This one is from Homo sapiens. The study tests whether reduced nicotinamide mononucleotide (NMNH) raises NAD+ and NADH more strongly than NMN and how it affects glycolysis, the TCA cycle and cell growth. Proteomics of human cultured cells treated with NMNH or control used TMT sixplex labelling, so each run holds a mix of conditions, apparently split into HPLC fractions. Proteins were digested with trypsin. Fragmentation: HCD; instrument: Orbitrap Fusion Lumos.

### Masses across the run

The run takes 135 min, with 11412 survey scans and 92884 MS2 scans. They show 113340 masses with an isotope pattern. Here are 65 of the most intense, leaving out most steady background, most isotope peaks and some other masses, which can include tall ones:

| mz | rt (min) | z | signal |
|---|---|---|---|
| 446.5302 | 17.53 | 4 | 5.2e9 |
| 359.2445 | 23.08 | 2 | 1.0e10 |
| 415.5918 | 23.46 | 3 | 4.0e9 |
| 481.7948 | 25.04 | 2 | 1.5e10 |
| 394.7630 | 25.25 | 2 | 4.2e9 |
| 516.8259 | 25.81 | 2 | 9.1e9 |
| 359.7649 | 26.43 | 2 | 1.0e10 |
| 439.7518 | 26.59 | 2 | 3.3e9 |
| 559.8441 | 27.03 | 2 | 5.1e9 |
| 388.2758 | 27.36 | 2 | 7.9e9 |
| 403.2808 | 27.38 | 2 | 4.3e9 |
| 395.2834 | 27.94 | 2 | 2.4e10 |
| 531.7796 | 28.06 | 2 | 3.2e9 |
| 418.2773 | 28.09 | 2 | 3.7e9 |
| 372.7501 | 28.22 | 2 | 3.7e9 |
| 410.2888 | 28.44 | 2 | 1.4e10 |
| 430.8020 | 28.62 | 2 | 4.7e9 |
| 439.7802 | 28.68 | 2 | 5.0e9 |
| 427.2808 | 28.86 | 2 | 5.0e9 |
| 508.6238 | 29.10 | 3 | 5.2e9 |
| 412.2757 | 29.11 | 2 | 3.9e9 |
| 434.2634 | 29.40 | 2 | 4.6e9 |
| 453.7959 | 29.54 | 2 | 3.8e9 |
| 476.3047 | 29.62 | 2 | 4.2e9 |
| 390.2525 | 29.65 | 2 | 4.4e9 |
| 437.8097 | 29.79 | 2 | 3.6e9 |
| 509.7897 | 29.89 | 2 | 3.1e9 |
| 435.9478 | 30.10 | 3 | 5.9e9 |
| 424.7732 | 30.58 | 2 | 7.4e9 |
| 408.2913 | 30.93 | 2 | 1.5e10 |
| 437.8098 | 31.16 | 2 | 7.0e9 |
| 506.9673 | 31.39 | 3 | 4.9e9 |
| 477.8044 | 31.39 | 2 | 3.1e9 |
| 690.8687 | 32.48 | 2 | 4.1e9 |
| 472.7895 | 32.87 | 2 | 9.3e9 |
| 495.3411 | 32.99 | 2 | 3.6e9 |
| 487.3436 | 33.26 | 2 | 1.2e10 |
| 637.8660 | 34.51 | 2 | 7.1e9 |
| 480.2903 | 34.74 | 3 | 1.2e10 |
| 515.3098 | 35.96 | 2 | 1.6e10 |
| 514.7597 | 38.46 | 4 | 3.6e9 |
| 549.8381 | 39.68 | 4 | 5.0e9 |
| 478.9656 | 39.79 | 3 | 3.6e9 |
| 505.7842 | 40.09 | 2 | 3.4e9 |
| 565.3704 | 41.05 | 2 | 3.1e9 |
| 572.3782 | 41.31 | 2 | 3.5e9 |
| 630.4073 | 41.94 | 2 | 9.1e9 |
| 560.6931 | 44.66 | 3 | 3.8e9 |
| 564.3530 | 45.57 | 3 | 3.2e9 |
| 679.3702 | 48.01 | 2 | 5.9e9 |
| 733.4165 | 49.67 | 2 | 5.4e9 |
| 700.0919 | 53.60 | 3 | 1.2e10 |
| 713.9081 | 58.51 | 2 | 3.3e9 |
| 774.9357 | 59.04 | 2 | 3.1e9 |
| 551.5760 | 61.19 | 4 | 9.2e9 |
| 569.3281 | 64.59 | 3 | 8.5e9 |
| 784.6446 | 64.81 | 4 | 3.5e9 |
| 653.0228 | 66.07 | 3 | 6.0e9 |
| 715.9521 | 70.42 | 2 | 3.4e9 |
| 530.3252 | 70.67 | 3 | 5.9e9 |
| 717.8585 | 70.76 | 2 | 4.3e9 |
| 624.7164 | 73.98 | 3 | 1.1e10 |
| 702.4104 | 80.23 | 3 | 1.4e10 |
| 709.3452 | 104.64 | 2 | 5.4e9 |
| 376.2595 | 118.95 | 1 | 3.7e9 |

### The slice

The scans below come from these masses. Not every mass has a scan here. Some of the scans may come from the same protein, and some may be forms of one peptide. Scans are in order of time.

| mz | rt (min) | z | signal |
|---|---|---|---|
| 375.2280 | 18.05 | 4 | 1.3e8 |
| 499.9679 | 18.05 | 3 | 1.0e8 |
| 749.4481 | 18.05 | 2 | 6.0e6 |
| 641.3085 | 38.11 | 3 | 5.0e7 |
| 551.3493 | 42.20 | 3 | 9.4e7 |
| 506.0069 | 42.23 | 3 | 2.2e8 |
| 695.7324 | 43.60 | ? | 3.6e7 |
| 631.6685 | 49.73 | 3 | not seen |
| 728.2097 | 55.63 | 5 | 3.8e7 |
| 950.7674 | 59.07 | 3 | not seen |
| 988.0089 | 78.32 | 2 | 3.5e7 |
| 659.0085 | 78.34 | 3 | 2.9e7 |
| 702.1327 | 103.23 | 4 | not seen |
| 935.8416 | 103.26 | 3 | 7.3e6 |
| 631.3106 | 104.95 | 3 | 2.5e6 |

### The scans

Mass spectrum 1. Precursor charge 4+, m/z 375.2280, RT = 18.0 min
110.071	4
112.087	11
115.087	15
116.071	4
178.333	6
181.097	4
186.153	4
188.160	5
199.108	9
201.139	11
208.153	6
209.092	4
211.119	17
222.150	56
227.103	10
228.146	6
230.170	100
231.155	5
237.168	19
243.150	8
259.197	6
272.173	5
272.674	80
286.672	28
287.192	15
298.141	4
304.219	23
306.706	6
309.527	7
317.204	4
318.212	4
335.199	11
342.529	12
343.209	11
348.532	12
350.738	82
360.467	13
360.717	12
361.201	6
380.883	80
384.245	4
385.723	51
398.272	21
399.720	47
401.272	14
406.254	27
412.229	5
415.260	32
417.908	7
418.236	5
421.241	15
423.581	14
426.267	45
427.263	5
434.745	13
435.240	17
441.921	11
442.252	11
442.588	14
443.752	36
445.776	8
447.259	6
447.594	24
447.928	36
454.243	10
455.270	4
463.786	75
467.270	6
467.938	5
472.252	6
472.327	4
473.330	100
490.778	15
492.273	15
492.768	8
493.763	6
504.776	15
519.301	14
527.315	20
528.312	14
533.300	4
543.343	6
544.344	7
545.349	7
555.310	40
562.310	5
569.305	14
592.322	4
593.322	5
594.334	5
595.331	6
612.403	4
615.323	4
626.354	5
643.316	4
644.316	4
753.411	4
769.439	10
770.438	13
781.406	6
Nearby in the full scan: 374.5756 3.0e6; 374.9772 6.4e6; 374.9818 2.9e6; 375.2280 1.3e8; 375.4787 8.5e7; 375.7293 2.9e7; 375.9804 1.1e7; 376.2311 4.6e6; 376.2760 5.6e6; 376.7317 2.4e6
Peptide call: (tmt)-GREPEARPK(tmt)
Est. probability: 0.99
Not ruled out: nothing close
Protein: E3 ubiquitin-protein ligase BRE1B (RNF40, O75150)
Assigned peaks:
473.330  y2
230.170  tag ion
350.738  y4++
463.786  y6++
222.150  b2++
399.720  b5++
426.267  b2-NH3
555.310  b3-NH3
415.260  y5++
286.672  b3++
406.254  y5-H2O++
237.168  y2++
435.240  b6++
287.192  b1
504.776  b7-NH3++
528.312  y7++
519.301  y7-H2O++
342.529  b7+++
112.087  imm. R-NH3
335.199  b4++
227.103  internal-EP
454.243  internal-PEAR
199.108  internal-EP-CO
309.527  y6+++
544.344  a3
306.706  y3-NH3++
781.406  b5-NH3
259.197  a1
228.146  internal-AR
455.270  y6-NH3++
612.403  y3-NH3
298.141  internal-PEA
209.092  internal-EP-H2O

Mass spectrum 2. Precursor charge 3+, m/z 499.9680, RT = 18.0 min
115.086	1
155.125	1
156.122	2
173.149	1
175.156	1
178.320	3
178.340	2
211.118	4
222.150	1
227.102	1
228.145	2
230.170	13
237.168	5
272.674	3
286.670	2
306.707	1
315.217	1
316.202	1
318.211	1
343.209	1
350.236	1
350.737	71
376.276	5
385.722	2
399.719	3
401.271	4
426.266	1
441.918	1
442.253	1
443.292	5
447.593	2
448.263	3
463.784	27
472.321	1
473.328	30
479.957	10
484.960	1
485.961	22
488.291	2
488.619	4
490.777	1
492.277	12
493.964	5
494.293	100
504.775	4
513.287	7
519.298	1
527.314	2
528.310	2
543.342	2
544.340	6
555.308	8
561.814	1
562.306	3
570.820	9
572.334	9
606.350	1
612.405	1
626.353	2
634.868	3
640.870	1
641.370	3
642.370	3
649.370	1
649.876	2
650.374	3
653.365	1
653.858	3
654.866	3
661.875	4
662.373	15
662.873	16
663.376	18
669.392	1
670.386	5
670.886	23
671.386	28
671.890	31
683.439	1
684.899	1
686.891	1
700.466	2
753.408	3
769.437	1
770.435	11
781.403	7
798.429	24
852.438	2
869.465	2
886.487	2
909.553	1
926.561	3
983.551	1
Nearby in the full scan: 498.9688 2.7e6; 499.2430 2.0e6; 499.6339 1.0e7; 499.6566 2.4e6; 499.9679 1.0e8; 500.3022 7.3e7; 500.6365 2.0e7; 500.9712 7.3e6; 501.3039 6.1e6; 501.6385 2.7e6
The same neutral mass as scan 1, at another charge and at about the same time. Shared peaks include that scan's b2++, b3++, b5++, y2, y2++, y4++, y6++ and y7++.
Peptide call: (tmt)-GREPEARPK(tmt)
Est. probability: 0.99
Not ruled out: nothing close
Protein: E3 ubiquitin-protein ligase BRE1B (RNF40, O75150)
Assigned peaks:
494.293  precursor-NH3+++
350.737  y4++
473.328  y2
463.784  y6++
798.429  b5
230.170  tag ion
770.435  a5
572.334  b3
555.308  b3-NH3
513.287  b7++
781.403  b5-NH3
544.340  a3
493.964  precursor-H2O+++
443.292  b2
376.276  y1
237.168  y2++
504.775  b7-NH3++
926.561  y6
399.719  b5++
528.310  y7++
286.670  b3++
228.145  internal-AR
869.465  b6
700.466  y4
852.438  b6-NH3
222.150  b2++
519.298  y7-H2O++
683.439  y4-NH3
426.266  b2-NH3
606.350  y8++
315.217  y3++
306.707  y3-NH3++
561.814  b8++
227.102  internal-EP
612.405  y3-NH3
669.392  b4

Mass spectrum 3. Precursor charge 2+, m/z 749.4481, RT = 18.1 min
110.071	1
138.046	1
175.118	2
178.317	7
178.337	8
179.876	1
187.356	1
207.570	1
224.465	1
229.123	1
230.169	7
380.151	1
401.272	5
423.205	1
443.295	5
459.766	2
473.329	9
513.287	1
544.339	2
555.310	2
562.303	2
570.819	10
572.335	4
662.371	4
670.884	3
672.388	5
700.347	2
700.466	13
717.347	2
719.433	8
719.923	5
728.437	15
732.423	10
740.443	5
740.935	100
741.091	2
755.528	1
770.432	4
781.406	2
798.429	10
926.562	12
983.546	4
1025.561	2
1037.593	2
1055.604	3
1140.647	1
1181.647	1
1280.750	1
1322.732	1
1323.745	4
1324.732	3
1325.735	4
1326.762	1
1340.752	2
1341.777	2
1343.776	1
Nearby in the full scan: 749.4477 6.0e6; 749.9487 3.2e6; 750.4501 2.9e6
Same neutral mass as scan 2, at another charge and at about the same time. The peaks in common include that scan's b2, b3, b5, b7++, y2, y4 and y6.
Peptide call: (tmt)-GREPEARPK(tmt)
Est. probability: 0.98
Not ruled out: nothing close
Protein: E3 ubiquitin-protein ligase BRE1B (RNF40, O75150)
Assigned peaks:
740.935  precursor-NH3++
700.466  y4
926.562  y6
798.429  b5
473.329  y2
230.169  tag ion
740.443  precursor-H2O++
443.295  b2
572.335  b3
770.432  a5
1055.604  y7
781.406  b5-NH3
544.339  a3
1037.593  y7-H2O
1025.561  b7
555.310  b3-NH3
513.287  b7++

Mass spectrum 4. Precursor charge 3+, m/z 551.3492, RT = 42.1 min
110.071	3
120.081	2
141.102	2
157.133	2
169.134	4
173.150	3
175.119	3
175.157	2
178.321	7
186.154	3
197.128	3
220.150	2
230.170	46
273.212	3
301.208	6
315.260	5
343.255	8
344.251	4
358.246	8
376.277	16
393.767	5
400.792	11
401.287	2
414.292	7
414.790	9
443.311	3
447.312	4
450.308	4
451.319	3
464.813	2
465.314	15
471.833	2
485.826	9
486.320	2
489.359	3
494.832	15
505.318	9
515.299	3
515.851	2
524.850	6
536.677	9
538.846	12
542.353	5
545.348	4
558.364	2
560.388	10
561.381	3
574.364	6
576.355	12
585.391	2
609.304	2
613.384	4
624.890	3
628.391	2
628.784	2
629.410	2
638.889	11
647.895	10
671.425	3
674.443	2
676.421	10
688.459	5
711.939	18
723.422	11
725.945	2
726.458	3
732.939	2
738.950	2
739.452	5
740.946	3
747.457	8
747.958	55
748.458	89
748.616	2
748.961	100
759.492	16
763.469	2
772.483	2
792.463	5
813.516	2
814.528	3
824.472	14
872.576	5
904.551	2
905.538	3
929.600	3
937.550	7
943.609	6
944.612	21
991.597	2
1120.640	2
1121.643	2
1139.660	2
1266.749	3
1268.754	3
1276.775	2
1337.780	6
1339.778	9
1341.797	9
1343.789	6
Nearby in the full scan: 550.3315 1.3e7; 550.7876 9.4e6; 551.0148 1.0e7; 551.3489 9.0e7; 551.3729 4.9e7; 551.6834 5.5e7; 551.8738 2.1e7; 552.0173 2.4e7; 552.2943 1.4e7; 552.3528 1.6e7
Peptide call: (tmt)-AGK(tmt)ITFAEK(tmt)
Est. probability: 0.99
Not ruled out: nothing close
Protein: Transferrin receptor protein 1 (TFRC, P02786)
Assigned peaks:
230.170  tag ion
376.277  y1
465.314  b5++
824.472  y5
576.355  y3
538.846  b6++
638.889  b8++
723.422  y4
676.421  y8++
505.318  y2
414.790  b4++
358.246  b3++
937.550  y6
574.364  b7++
301.208  b1
545.348  precursor-H2O+++
273.212  a1
120.081  imm. F
1276.775  b8

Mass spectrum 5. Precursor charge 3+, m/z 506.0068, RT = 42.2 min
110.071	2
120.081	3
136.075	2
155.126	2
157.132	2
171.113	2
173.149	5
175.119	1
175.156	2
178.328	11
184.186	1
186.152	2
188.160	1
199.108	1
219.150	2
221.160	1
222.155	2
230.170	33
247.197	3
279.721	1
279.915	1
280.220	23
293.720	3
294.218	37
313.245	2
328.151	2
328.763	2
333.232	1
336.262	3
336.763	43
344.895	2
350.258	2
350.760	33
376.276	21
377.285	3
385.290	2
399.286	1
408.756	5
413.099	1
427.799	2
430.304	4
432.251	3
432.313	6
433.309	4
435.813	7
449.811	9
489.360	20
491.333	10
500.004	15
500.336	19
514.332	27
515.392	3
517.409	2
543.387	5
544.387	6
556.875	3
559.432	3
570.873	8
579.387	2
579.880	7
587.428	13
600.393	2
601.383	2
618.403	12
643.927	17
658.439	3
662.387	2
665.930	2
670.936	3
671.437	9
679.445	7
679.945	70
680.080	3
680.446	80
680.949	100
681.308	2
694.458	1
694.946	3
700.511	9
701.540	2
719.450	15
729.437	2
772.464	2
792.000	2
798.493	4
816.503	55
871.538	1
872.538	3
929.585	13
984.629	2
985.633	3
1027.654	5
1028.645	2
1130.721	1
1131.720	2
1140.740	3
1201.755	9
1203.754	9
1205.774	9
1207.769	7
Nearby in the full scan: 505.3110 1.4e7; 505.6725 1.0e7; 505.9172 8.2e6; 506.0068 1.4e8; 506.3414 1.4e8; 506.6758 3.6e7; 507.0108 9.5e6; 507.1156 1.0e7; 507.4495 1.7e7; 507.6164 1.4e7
Peptide call: (tmt)-K(tmt)LPTELK(tmt)
Est. probability: 0.70
Not ruled out: another sequence or form - 0.30
Assigned peaks:
816.503  y5
294.218  b1++
230.170  tag ion
350.760  b2++
514.332  b5++
376.276  y1
489.360  y2
500.336  precursor-NH3+++
500.004  precursor-H2O+++
719.450  y4
587.428  b1
929.585  y6
618.403  y3
700.511  b2
449.811  b4++
570.873  b6++
408.756  y5++
1027.654  b5
798.493  y5-H2O
1140.740  b6
559.432  a1
600.393  y3-H2O
328.151  internal-PTE
399.286  b3++

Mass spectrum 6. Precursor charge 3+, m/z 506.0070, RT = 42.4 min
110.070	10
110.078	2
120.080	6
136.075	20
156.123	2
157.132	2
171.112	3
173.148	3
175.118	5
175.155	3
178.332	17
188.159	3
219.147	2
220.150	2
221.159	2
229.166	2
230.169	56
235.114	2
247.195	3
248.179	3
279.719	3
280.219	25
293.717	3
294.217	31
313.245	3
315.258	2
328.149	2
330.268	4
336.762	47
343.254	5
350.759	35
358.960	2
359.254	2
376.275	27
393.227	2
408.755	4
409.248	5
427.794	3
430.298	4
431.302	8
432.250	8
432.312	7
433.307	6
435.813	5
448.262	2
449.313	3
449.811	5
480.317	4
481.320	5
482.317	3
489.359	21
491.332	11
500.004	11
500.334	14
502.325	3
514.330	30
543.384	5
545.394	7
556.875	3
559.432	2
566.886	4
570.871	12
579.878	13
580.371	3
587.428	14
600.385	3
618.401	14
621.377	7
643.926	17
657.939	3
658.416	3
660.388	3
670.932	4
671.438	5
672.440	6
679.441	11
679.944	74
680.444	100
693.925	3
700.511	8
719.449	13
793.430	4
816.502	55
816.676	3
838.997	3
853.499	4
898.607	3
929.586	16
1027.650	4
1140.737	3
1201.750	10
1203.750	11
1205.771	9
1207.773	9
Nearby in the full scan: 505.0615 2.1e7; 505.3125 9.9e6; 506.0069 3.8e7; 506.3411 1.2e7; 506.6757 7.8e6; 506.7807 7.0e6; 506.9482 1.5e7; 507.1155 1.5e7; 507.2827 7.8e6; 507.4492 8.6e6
Peptide call: (tmt)-K(tmt)LPTELK(tmt)
Est. probability: 0.65
Not ruled out: (tmt)-K(tmt)LPTLEK(tmt) - 0.10; another sequence or form - 0.25
These differ by one swap of neighbours.
Assigned peaks for the leading candidate:
230.169  tag ion
816.502  y5
350.759  b2++
294.217  b1++
514.330  b5++
376.275  y1
489.359  y2
929.586  y6
587.428  b1
618.401  y3
500.334  precursor-NH3+++
719.449  y4
570.871  b6++
500.004  precursor-H2O+++
700.511  b2
449.811  b4++
408.755  y5++
1027.650  b5
1140.737  b6
600.385  y3-H2O
898.607  b4
559.432  a1
328.149  internal-PTE

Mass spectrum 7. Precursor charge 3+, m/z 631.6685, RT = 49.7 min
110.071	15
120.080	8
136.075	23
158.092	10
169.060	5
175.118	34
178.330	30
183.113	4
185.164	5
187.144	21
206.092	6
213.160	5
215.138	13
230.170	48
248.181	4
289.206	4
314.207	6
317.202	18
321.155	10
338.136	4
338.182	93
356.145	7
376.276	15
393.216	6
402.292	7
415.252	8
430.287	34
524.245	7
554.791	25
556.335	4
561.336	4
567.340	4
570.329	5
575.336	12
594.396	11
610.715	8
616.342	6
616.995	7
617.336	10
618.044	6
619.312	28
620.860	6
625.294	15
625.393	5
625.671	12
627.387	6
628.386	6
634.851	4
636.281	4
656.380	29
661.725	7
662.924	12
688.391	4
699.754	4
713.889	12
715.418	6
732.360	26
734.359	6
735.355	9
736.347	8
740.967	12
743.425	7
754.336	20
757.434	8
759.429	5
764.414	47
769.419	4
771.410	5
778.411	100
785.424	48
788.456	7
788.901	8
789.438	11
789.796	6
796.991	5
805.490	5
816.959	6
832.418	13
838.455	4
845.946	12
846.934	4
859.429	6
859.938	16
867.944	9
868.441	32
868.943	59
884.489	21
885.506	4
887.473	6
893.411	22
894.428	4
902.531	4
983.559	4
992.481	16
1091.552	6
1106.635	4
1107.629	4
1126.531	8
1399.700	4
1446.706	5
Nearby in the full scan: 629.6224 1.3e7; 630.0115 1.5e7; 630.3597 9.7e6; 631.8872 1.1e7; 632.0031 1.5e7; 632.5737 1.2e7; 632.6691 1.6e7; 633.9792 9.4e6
Peptide call: (tmt)-SLPEEVVRETGEYR
Est. probability: 0.99
Not ruled out: nothing close
Protein: E3 ubiquitin-protein ligase BRE1B (RNF40, O75150)
Assigned peaks:
778.411  b12++
338.182  y2
230.170  tag ion
785.424  b5
175.118  y1
430.287  b2
656.380  b4
619.312  y10++
732.360  y12++
554.791  y9++
136.075  imm. Y
893.411  y7-NH3
884.489  b6
754.336  y6
317.202  b1
992.481  y8-NH3
859.938  b13++
625.294  y5
625.671  precursor-H2O+++
713.889  b11++
321.155  y2-NH3
158.092  y1-NH3
788.901  y13++
757.434  a5
402.292  a2
524.245  y4
356.145  internal-PEE
1091.552  y9-NH3
628.386  a4
570.329  b8++
634.851  b9++
983.559  b7
338.136  internal-PEE-H2O
289.206  a1

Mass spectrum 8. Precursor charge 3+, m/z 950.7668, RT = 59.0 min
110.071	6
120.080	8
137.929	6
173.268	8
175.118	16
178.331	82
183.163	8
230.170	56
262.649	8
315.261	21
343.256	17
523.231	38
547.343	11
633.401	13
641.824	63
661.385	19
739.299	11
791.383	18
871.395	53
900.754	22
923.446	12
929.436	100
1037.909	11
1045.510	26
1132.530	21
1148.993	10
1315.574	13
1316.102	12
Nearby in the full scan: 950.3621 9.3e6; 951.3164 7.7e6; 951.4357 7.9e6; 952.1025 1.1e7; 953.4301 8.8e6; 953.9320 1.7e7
Peptide call: (tmt)-LFGNM(ox)EGDC(cam)PSDWK(tmt)TDSTC(cam)R
Est. probability: 0.90
Not ruled out: nothing close
Protein: Transferrin receptor protein 1 (TFRC, P02786)
Assigned peaks:
929.436  precursor-CH4SO+++
641.824  y8++
230.170  tag ion
871.395  y12++
523.231  y4
1045.510  b8-CH4SO
315.261  a1
661.385  b4
791.383  y11++
343.256  b1
175.118  y1
739.299  y6
547.343  b3
120.080  imm. F

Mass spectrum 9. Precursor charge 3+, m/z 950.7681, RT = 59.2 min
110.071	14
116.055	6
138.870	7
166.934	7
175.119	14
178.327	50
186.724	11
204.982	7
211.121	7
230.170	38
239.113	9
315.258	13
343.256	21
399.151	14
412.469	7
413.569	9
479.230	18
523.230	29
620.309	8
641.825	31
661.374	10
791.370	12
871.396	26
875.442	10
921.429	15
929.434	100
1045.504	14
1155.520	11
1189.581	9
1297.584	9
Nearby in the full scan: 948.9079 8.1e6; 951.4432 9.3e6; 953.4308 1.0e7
The same precursor as scan 8 and at about the same time. The peaks in common include that scan's b1, y1, y4, y8++ and y12++.
Peptide call: (tmt)-LFGNM(ox)EGDC(cam)PSDWK(tmt)TDSTC(cam)R
Est. probability: 0.90
Not ruled out: nothing close
Protein: Transferrin receptor protein 1 (TFRC, P02786)
Assigned peaks:
929.434  precursor-CH4SO+++
230.170  tag ion
641.825  y8++
523.230  y4
871.396  y12++
343.256  b1
175.119  y1
315.258  a1
661.374  internal-K(tmt)TDS

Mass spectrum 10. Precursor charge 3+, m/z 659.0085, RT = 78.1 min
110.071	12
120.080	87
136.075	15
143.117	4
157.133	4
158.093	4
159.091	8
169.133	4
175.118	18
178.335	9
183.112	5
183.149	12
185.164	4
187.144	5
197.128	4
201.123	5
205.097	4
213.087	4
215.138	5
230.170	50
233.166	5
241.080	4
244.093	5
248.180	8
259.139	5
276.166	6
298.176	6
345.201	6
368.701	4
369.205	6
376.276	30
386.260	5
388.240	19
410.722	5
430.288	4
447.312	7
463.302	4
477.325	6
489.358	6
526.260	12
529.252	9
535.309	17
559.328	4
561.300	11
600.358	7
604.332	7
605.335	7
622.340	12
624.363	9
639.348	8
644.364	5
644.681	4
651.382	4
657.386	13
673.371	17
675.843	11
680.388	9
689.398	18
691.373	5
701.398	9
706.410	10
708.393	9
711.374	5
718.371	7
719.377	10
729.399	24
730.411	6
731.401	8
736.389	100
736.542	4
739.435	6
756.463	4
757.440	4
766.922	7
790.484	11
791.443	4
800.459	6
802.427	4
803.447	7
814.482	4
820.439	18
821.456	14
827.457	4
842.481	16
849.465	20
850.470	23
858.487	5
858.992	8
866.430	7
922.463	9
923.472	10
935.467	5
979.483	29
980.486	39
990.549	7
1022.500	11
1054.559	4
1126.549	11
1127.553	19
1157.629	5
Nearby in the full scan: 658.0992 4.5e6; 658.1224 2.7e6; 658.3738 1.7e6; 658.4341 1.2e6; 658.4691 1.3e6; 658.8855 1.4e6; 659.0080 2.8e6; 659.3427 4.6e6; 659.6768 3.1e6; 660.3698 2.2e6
Peptide call: (tmt)-SAFSNLFGGEPLSYTR
Est. probability: 0.99
Not ruled out: nothing close
Protein: Transferrin receptor protein 1 (TFRC, P02786)
Assigned peaks:
736.389  b5
120.080  imm. F
230.170  tag ion
979.483  y9
849.465  b6
388.240  b2
175.118  y1
535.309  b3
136.075  imm. Y
526.260  y4
622.340  b4
1126.549  y10
923.472  y8 iso1
719.377  y6-NH3
922.463  y8
639.348  y5
718.371  b5-H2O
604.332  b4-H2O
298.176  internal-PLS
276.166  y2
259.139  y2-NH3
244.093  internal-GGE
368.701  y6++
158.093  y1-NH3

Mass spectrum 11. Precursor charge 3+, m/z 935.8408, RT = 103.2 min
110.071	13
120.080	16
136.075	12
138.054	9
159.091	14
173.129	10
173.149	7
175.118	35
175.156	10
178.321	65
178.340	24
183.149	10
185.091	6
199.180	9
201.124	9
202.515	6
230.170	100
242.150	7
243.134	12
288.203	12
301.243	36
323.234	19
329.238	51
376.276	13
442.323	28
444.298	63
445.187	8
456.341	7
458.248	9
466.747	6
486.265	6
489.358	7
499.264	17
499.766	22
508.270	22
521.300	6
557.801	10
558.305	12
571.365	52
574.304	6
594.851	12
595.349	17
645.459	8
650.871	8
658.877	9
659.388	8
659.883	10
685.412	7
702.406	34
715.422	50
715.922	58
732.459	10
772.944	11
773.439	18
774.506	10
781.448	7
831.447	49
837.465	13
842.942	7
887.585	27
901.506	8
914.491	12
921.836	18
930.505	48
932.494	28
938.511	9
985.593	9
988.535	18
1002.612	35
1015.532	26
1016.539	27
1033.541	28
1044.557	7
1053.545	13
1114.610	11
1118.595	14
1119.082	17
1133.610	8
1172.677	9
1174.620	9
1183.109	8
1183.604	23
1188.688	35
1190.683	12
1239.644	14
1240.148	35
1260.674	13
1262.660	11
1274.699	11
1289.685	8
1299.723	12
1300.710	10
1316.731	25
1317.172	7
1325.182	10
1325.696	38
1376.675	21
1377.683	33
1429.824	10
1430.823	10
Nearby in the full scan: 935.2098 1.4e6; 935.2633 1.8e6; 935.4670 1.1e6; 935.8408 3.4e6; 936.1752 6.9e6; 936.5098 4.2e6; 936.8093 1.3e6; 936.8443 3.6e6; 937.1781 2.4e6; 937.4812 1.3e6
Peptide call: (tmt)-VLEMETTVEDLQWDIEK(tmt)LR
Est. probability: 0.99
Not ruled out: nothing close
Protein: E3 ubiquitin-protein ligase BRE1B (RNF40, O75150)
Assigned peaks:
230.170  tag ion
444.298  y5++
715.922  y9++ iso1
571.365  b3
329.238  b1
715.422  y9++
831.447  b5
301.243  a1
175.118  y1
1002.612  y6
1188.688  y7
702.406  b4
1377.683  b10 iso1
932.494  b6
1033.541  b7
442.323  b2
887.585  y5
1016.539  b7-H2O iso1
1015.532  b7-H2O
1376.675  b10
323.234  y3++
773.439  y10++ iso1
595.349  y7++ iso1
159.091  imm. W
837.465  y11++
243.134  internal-LE
1299.723  y8-NH3
288.203  y2
594.851  y7++
914.491  b6-H2O
1114.610  b8-H2O
772.944  y10++
774.506  y4
173.129  internal-TV-CO
1429.824  y9
1430.823  y9 iso1
985.593  y6-NH3
201.124  internal-TV
658.877  y8++
645.459  y3
242.150  internal-LQ

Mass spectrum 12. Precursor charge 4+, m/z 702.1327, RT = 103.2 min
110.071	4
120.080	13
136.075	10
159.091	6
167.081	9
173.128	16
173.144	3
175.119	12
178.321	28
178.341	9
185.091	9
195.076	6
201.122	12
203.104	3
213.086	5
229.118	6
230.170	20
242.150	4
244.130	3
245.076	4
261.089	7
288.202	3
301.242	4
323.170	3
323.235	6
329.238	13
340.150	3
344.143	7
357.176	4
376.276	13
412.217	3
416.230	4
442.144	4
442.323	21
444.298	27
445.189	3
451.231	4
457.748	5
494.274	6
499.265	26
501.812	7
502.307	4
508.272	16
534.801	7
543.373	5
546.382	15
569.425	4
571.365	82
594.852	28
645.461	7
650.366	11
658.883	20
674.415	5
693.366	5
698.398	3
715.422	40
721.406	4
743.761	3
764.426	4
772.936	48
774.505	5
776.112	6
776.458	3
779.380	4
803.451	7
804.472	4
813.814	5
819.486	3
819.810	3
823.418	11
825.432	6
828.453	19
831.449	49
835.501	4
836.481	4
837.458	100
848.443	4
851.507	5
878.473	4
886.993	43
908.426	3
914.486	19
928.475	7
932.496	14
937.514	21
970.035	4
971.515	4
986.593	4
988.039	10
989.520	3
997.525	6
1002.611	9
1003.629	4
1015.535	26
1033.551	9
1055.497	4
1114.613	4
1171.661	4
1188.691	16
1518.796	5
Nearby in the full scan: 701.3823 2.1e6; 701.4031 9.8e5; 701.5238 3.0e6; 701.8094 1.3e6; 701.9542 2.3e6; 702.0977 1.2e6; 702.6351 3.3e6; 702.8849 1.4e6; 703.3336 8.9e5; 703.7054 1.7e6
Same neutral mass as scan 11, at another charge and at about the same time. The peaks in common include scan 11's y5++, y6, y7, y7++, y8++, y9++, y10++ and y11++.
Peptide call: (tmt)-VLEMETTVEDLQWDIEK(tmt)LR
Est. probability: 0.99
Not ruled out: nothing close
Protein: E3 ubiquitin-protein ligase BRE1B (RNF40, O75150)
Assigned peaks:
837.458  y11++
571.365  b3
831.449  b5
772.936  y10++
886.993  y12++
715.422  y9++
594.852  y7++
444.298  y5++
1015.535  b7-H2O
937.514  y13++
442.323  b2
230.170  tag ion
658.883  y8++
914.486  b6-H2O
828.453  y11-H2O++
173.128  internal-TV-CO
1188.691  y7
932.496  b6
329.238  b1
201.122  internal-TV
175.119  y1
650.366  y8-NH3++
988.039  y14++
185.091  internal-TT-H2O
1002.611  y6
1033.551  b7
803.451  a5
344.143  internal-VED
261.089  internal-EM
645.461  y3
501.812  y6++
159.091  imm. W
323.235  y3++
229.118  internal-VE
543.373  a3
774.505  y4
301.242  a1
242.150  internal-LQ
764.426  y10-NH3++
878.473  y12-NH3++
245.076  internal-ED
1171.661  y7-NH3
357.176  internal-DLQ
288.202  y2
203.104  internal-TT

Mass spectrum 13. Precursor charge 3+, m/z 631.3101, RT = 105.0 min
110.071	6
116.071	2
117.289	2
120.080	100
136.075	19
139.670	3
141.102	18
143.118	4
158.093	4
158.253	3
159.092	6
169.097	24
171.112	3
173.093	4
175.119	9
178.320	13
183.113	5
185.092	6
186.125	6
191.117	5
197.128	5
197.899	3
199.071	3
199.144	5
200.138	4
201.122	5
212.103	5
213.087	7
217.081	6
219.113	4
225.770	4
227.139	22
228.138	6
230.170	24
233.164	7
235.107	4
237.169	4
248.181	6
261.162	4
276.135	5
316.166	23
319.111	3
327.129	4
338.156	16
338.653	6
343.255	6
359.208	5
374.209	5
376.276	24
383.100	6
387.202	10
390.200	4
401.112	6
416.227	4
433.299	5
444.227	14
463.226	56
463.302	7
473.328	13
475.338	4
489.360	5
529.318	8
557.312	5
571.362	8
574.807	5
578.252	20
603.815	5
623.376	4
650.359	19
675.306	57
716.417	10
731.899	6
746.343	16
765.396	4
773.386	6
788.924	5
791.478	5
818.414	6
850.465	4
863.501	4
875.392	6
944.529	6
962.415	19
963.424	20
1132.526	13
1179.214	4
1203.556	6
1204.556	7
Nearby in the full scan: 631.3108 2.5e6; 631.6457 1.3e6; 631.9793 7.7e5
Peptide call: (ac)-ALFPAFAGLSEAPDGGSSR
Est. probability: 0.99
Not ruled out: nothing close
Protein: Nuclear exosome regulator NRDE2 (NRDE2, Q9H7Z3)
Assigned peaks:
120.080  imm. F
675.306  y7
463.226  y5
169.097  internal-PA
316.166  internal-FPA
227.139  b2
963.424  y10 iso1
578.252  y6
962.415  y10
141.102  internal-PA-CO
338.156  y7++
746.343  y8
444.227  internal-PAFAG
1132.526  y12
387.202  internal-PAFA
175.119  y1
233.164  internal-LF-CO
1204.556  y13 iso1
213.087  internal-PD
1203.556  y13
185.092  internal-PD-CO
217.081  internal-SE
875.392  y9
557.312  internal-PAFAGL
374.209  b3
201.122  internal-LS
276.135  internal-FAG
191.117  internal-AF-CO
183.113  internal-LS-H2O
199.144  a2
261.162  internal-LF
143.118  internal-GL-CO
158.093  y1-NH3
219.113  internal-AF
327.129  internal-PDGG
199.071  internal-SE-H2O
171.112  internal-GL

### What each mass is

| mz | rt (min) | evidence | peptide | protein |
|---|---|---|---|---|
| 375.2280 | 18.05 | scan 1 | (tmt)-GREPEARPK(tmt) | RNF40 |
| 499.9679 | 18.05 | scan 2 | (tmt)-GREPEARPK(tmt) | RNF40 |
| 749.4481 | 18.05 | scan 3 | (tmt)-GREPEARPK(tmt) | RNF40 |
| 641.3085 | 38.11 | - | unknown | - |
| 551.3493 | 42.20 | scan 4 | (tmt)-AGK(tmt)ITFAEK(tmt) | TFRC |
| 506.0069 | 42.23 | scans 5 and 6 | (tmt)-K(tmt)LPTELK(tmt) (uncertain) | - |
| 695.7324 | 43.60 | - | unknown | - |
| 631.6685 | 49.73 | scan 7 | (tmt)-SLPEEVVRETGEYR | RNF40 |
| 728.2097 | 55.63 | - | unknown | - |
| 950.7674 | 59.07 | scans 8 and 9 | (tmt)-LFGNM(ox)EGDC(cam)PSDWK(tmt)TDSTC(cam)R | TFRC |
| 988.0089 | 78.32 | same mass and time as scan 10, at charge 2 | (tmt)-SAFSNLFGGEPLSYTR | TFRC |
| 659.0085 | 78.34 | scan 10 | (tmt)-SAFSNLFGGEPLSYTR | TFRC |
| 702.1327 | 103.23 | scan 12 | (tmt)-VLEMETTVEDLQWDIEK(tmt)LR | RNF40 |
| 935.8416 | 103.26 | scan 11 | (tmt)-VLEMETTVEDLQWDIEK(tmt)LR | RNF40 |
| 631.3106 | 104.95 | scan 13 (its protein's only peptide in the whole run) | (ac)-ALFPAFAGLSEAPDGGSSR | NRDE2 (rests on one peptide) |

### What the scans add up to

- Scans 1, 2, 3, 7, 11 and 12: 3 peptides of E3 ubiquitin-protein ligase BRE1B (RNF40, O75150). These scans cover residues 272-290, 376-389 and 603-611 of its 1001 residues.
- Scans 4, 8, 9 and 10: 3 peptides of Transferrin receptor protein 1 (TFRC, P02786). These scans cover residues 7-22, 259-267 and 345-364 of its 760 residues.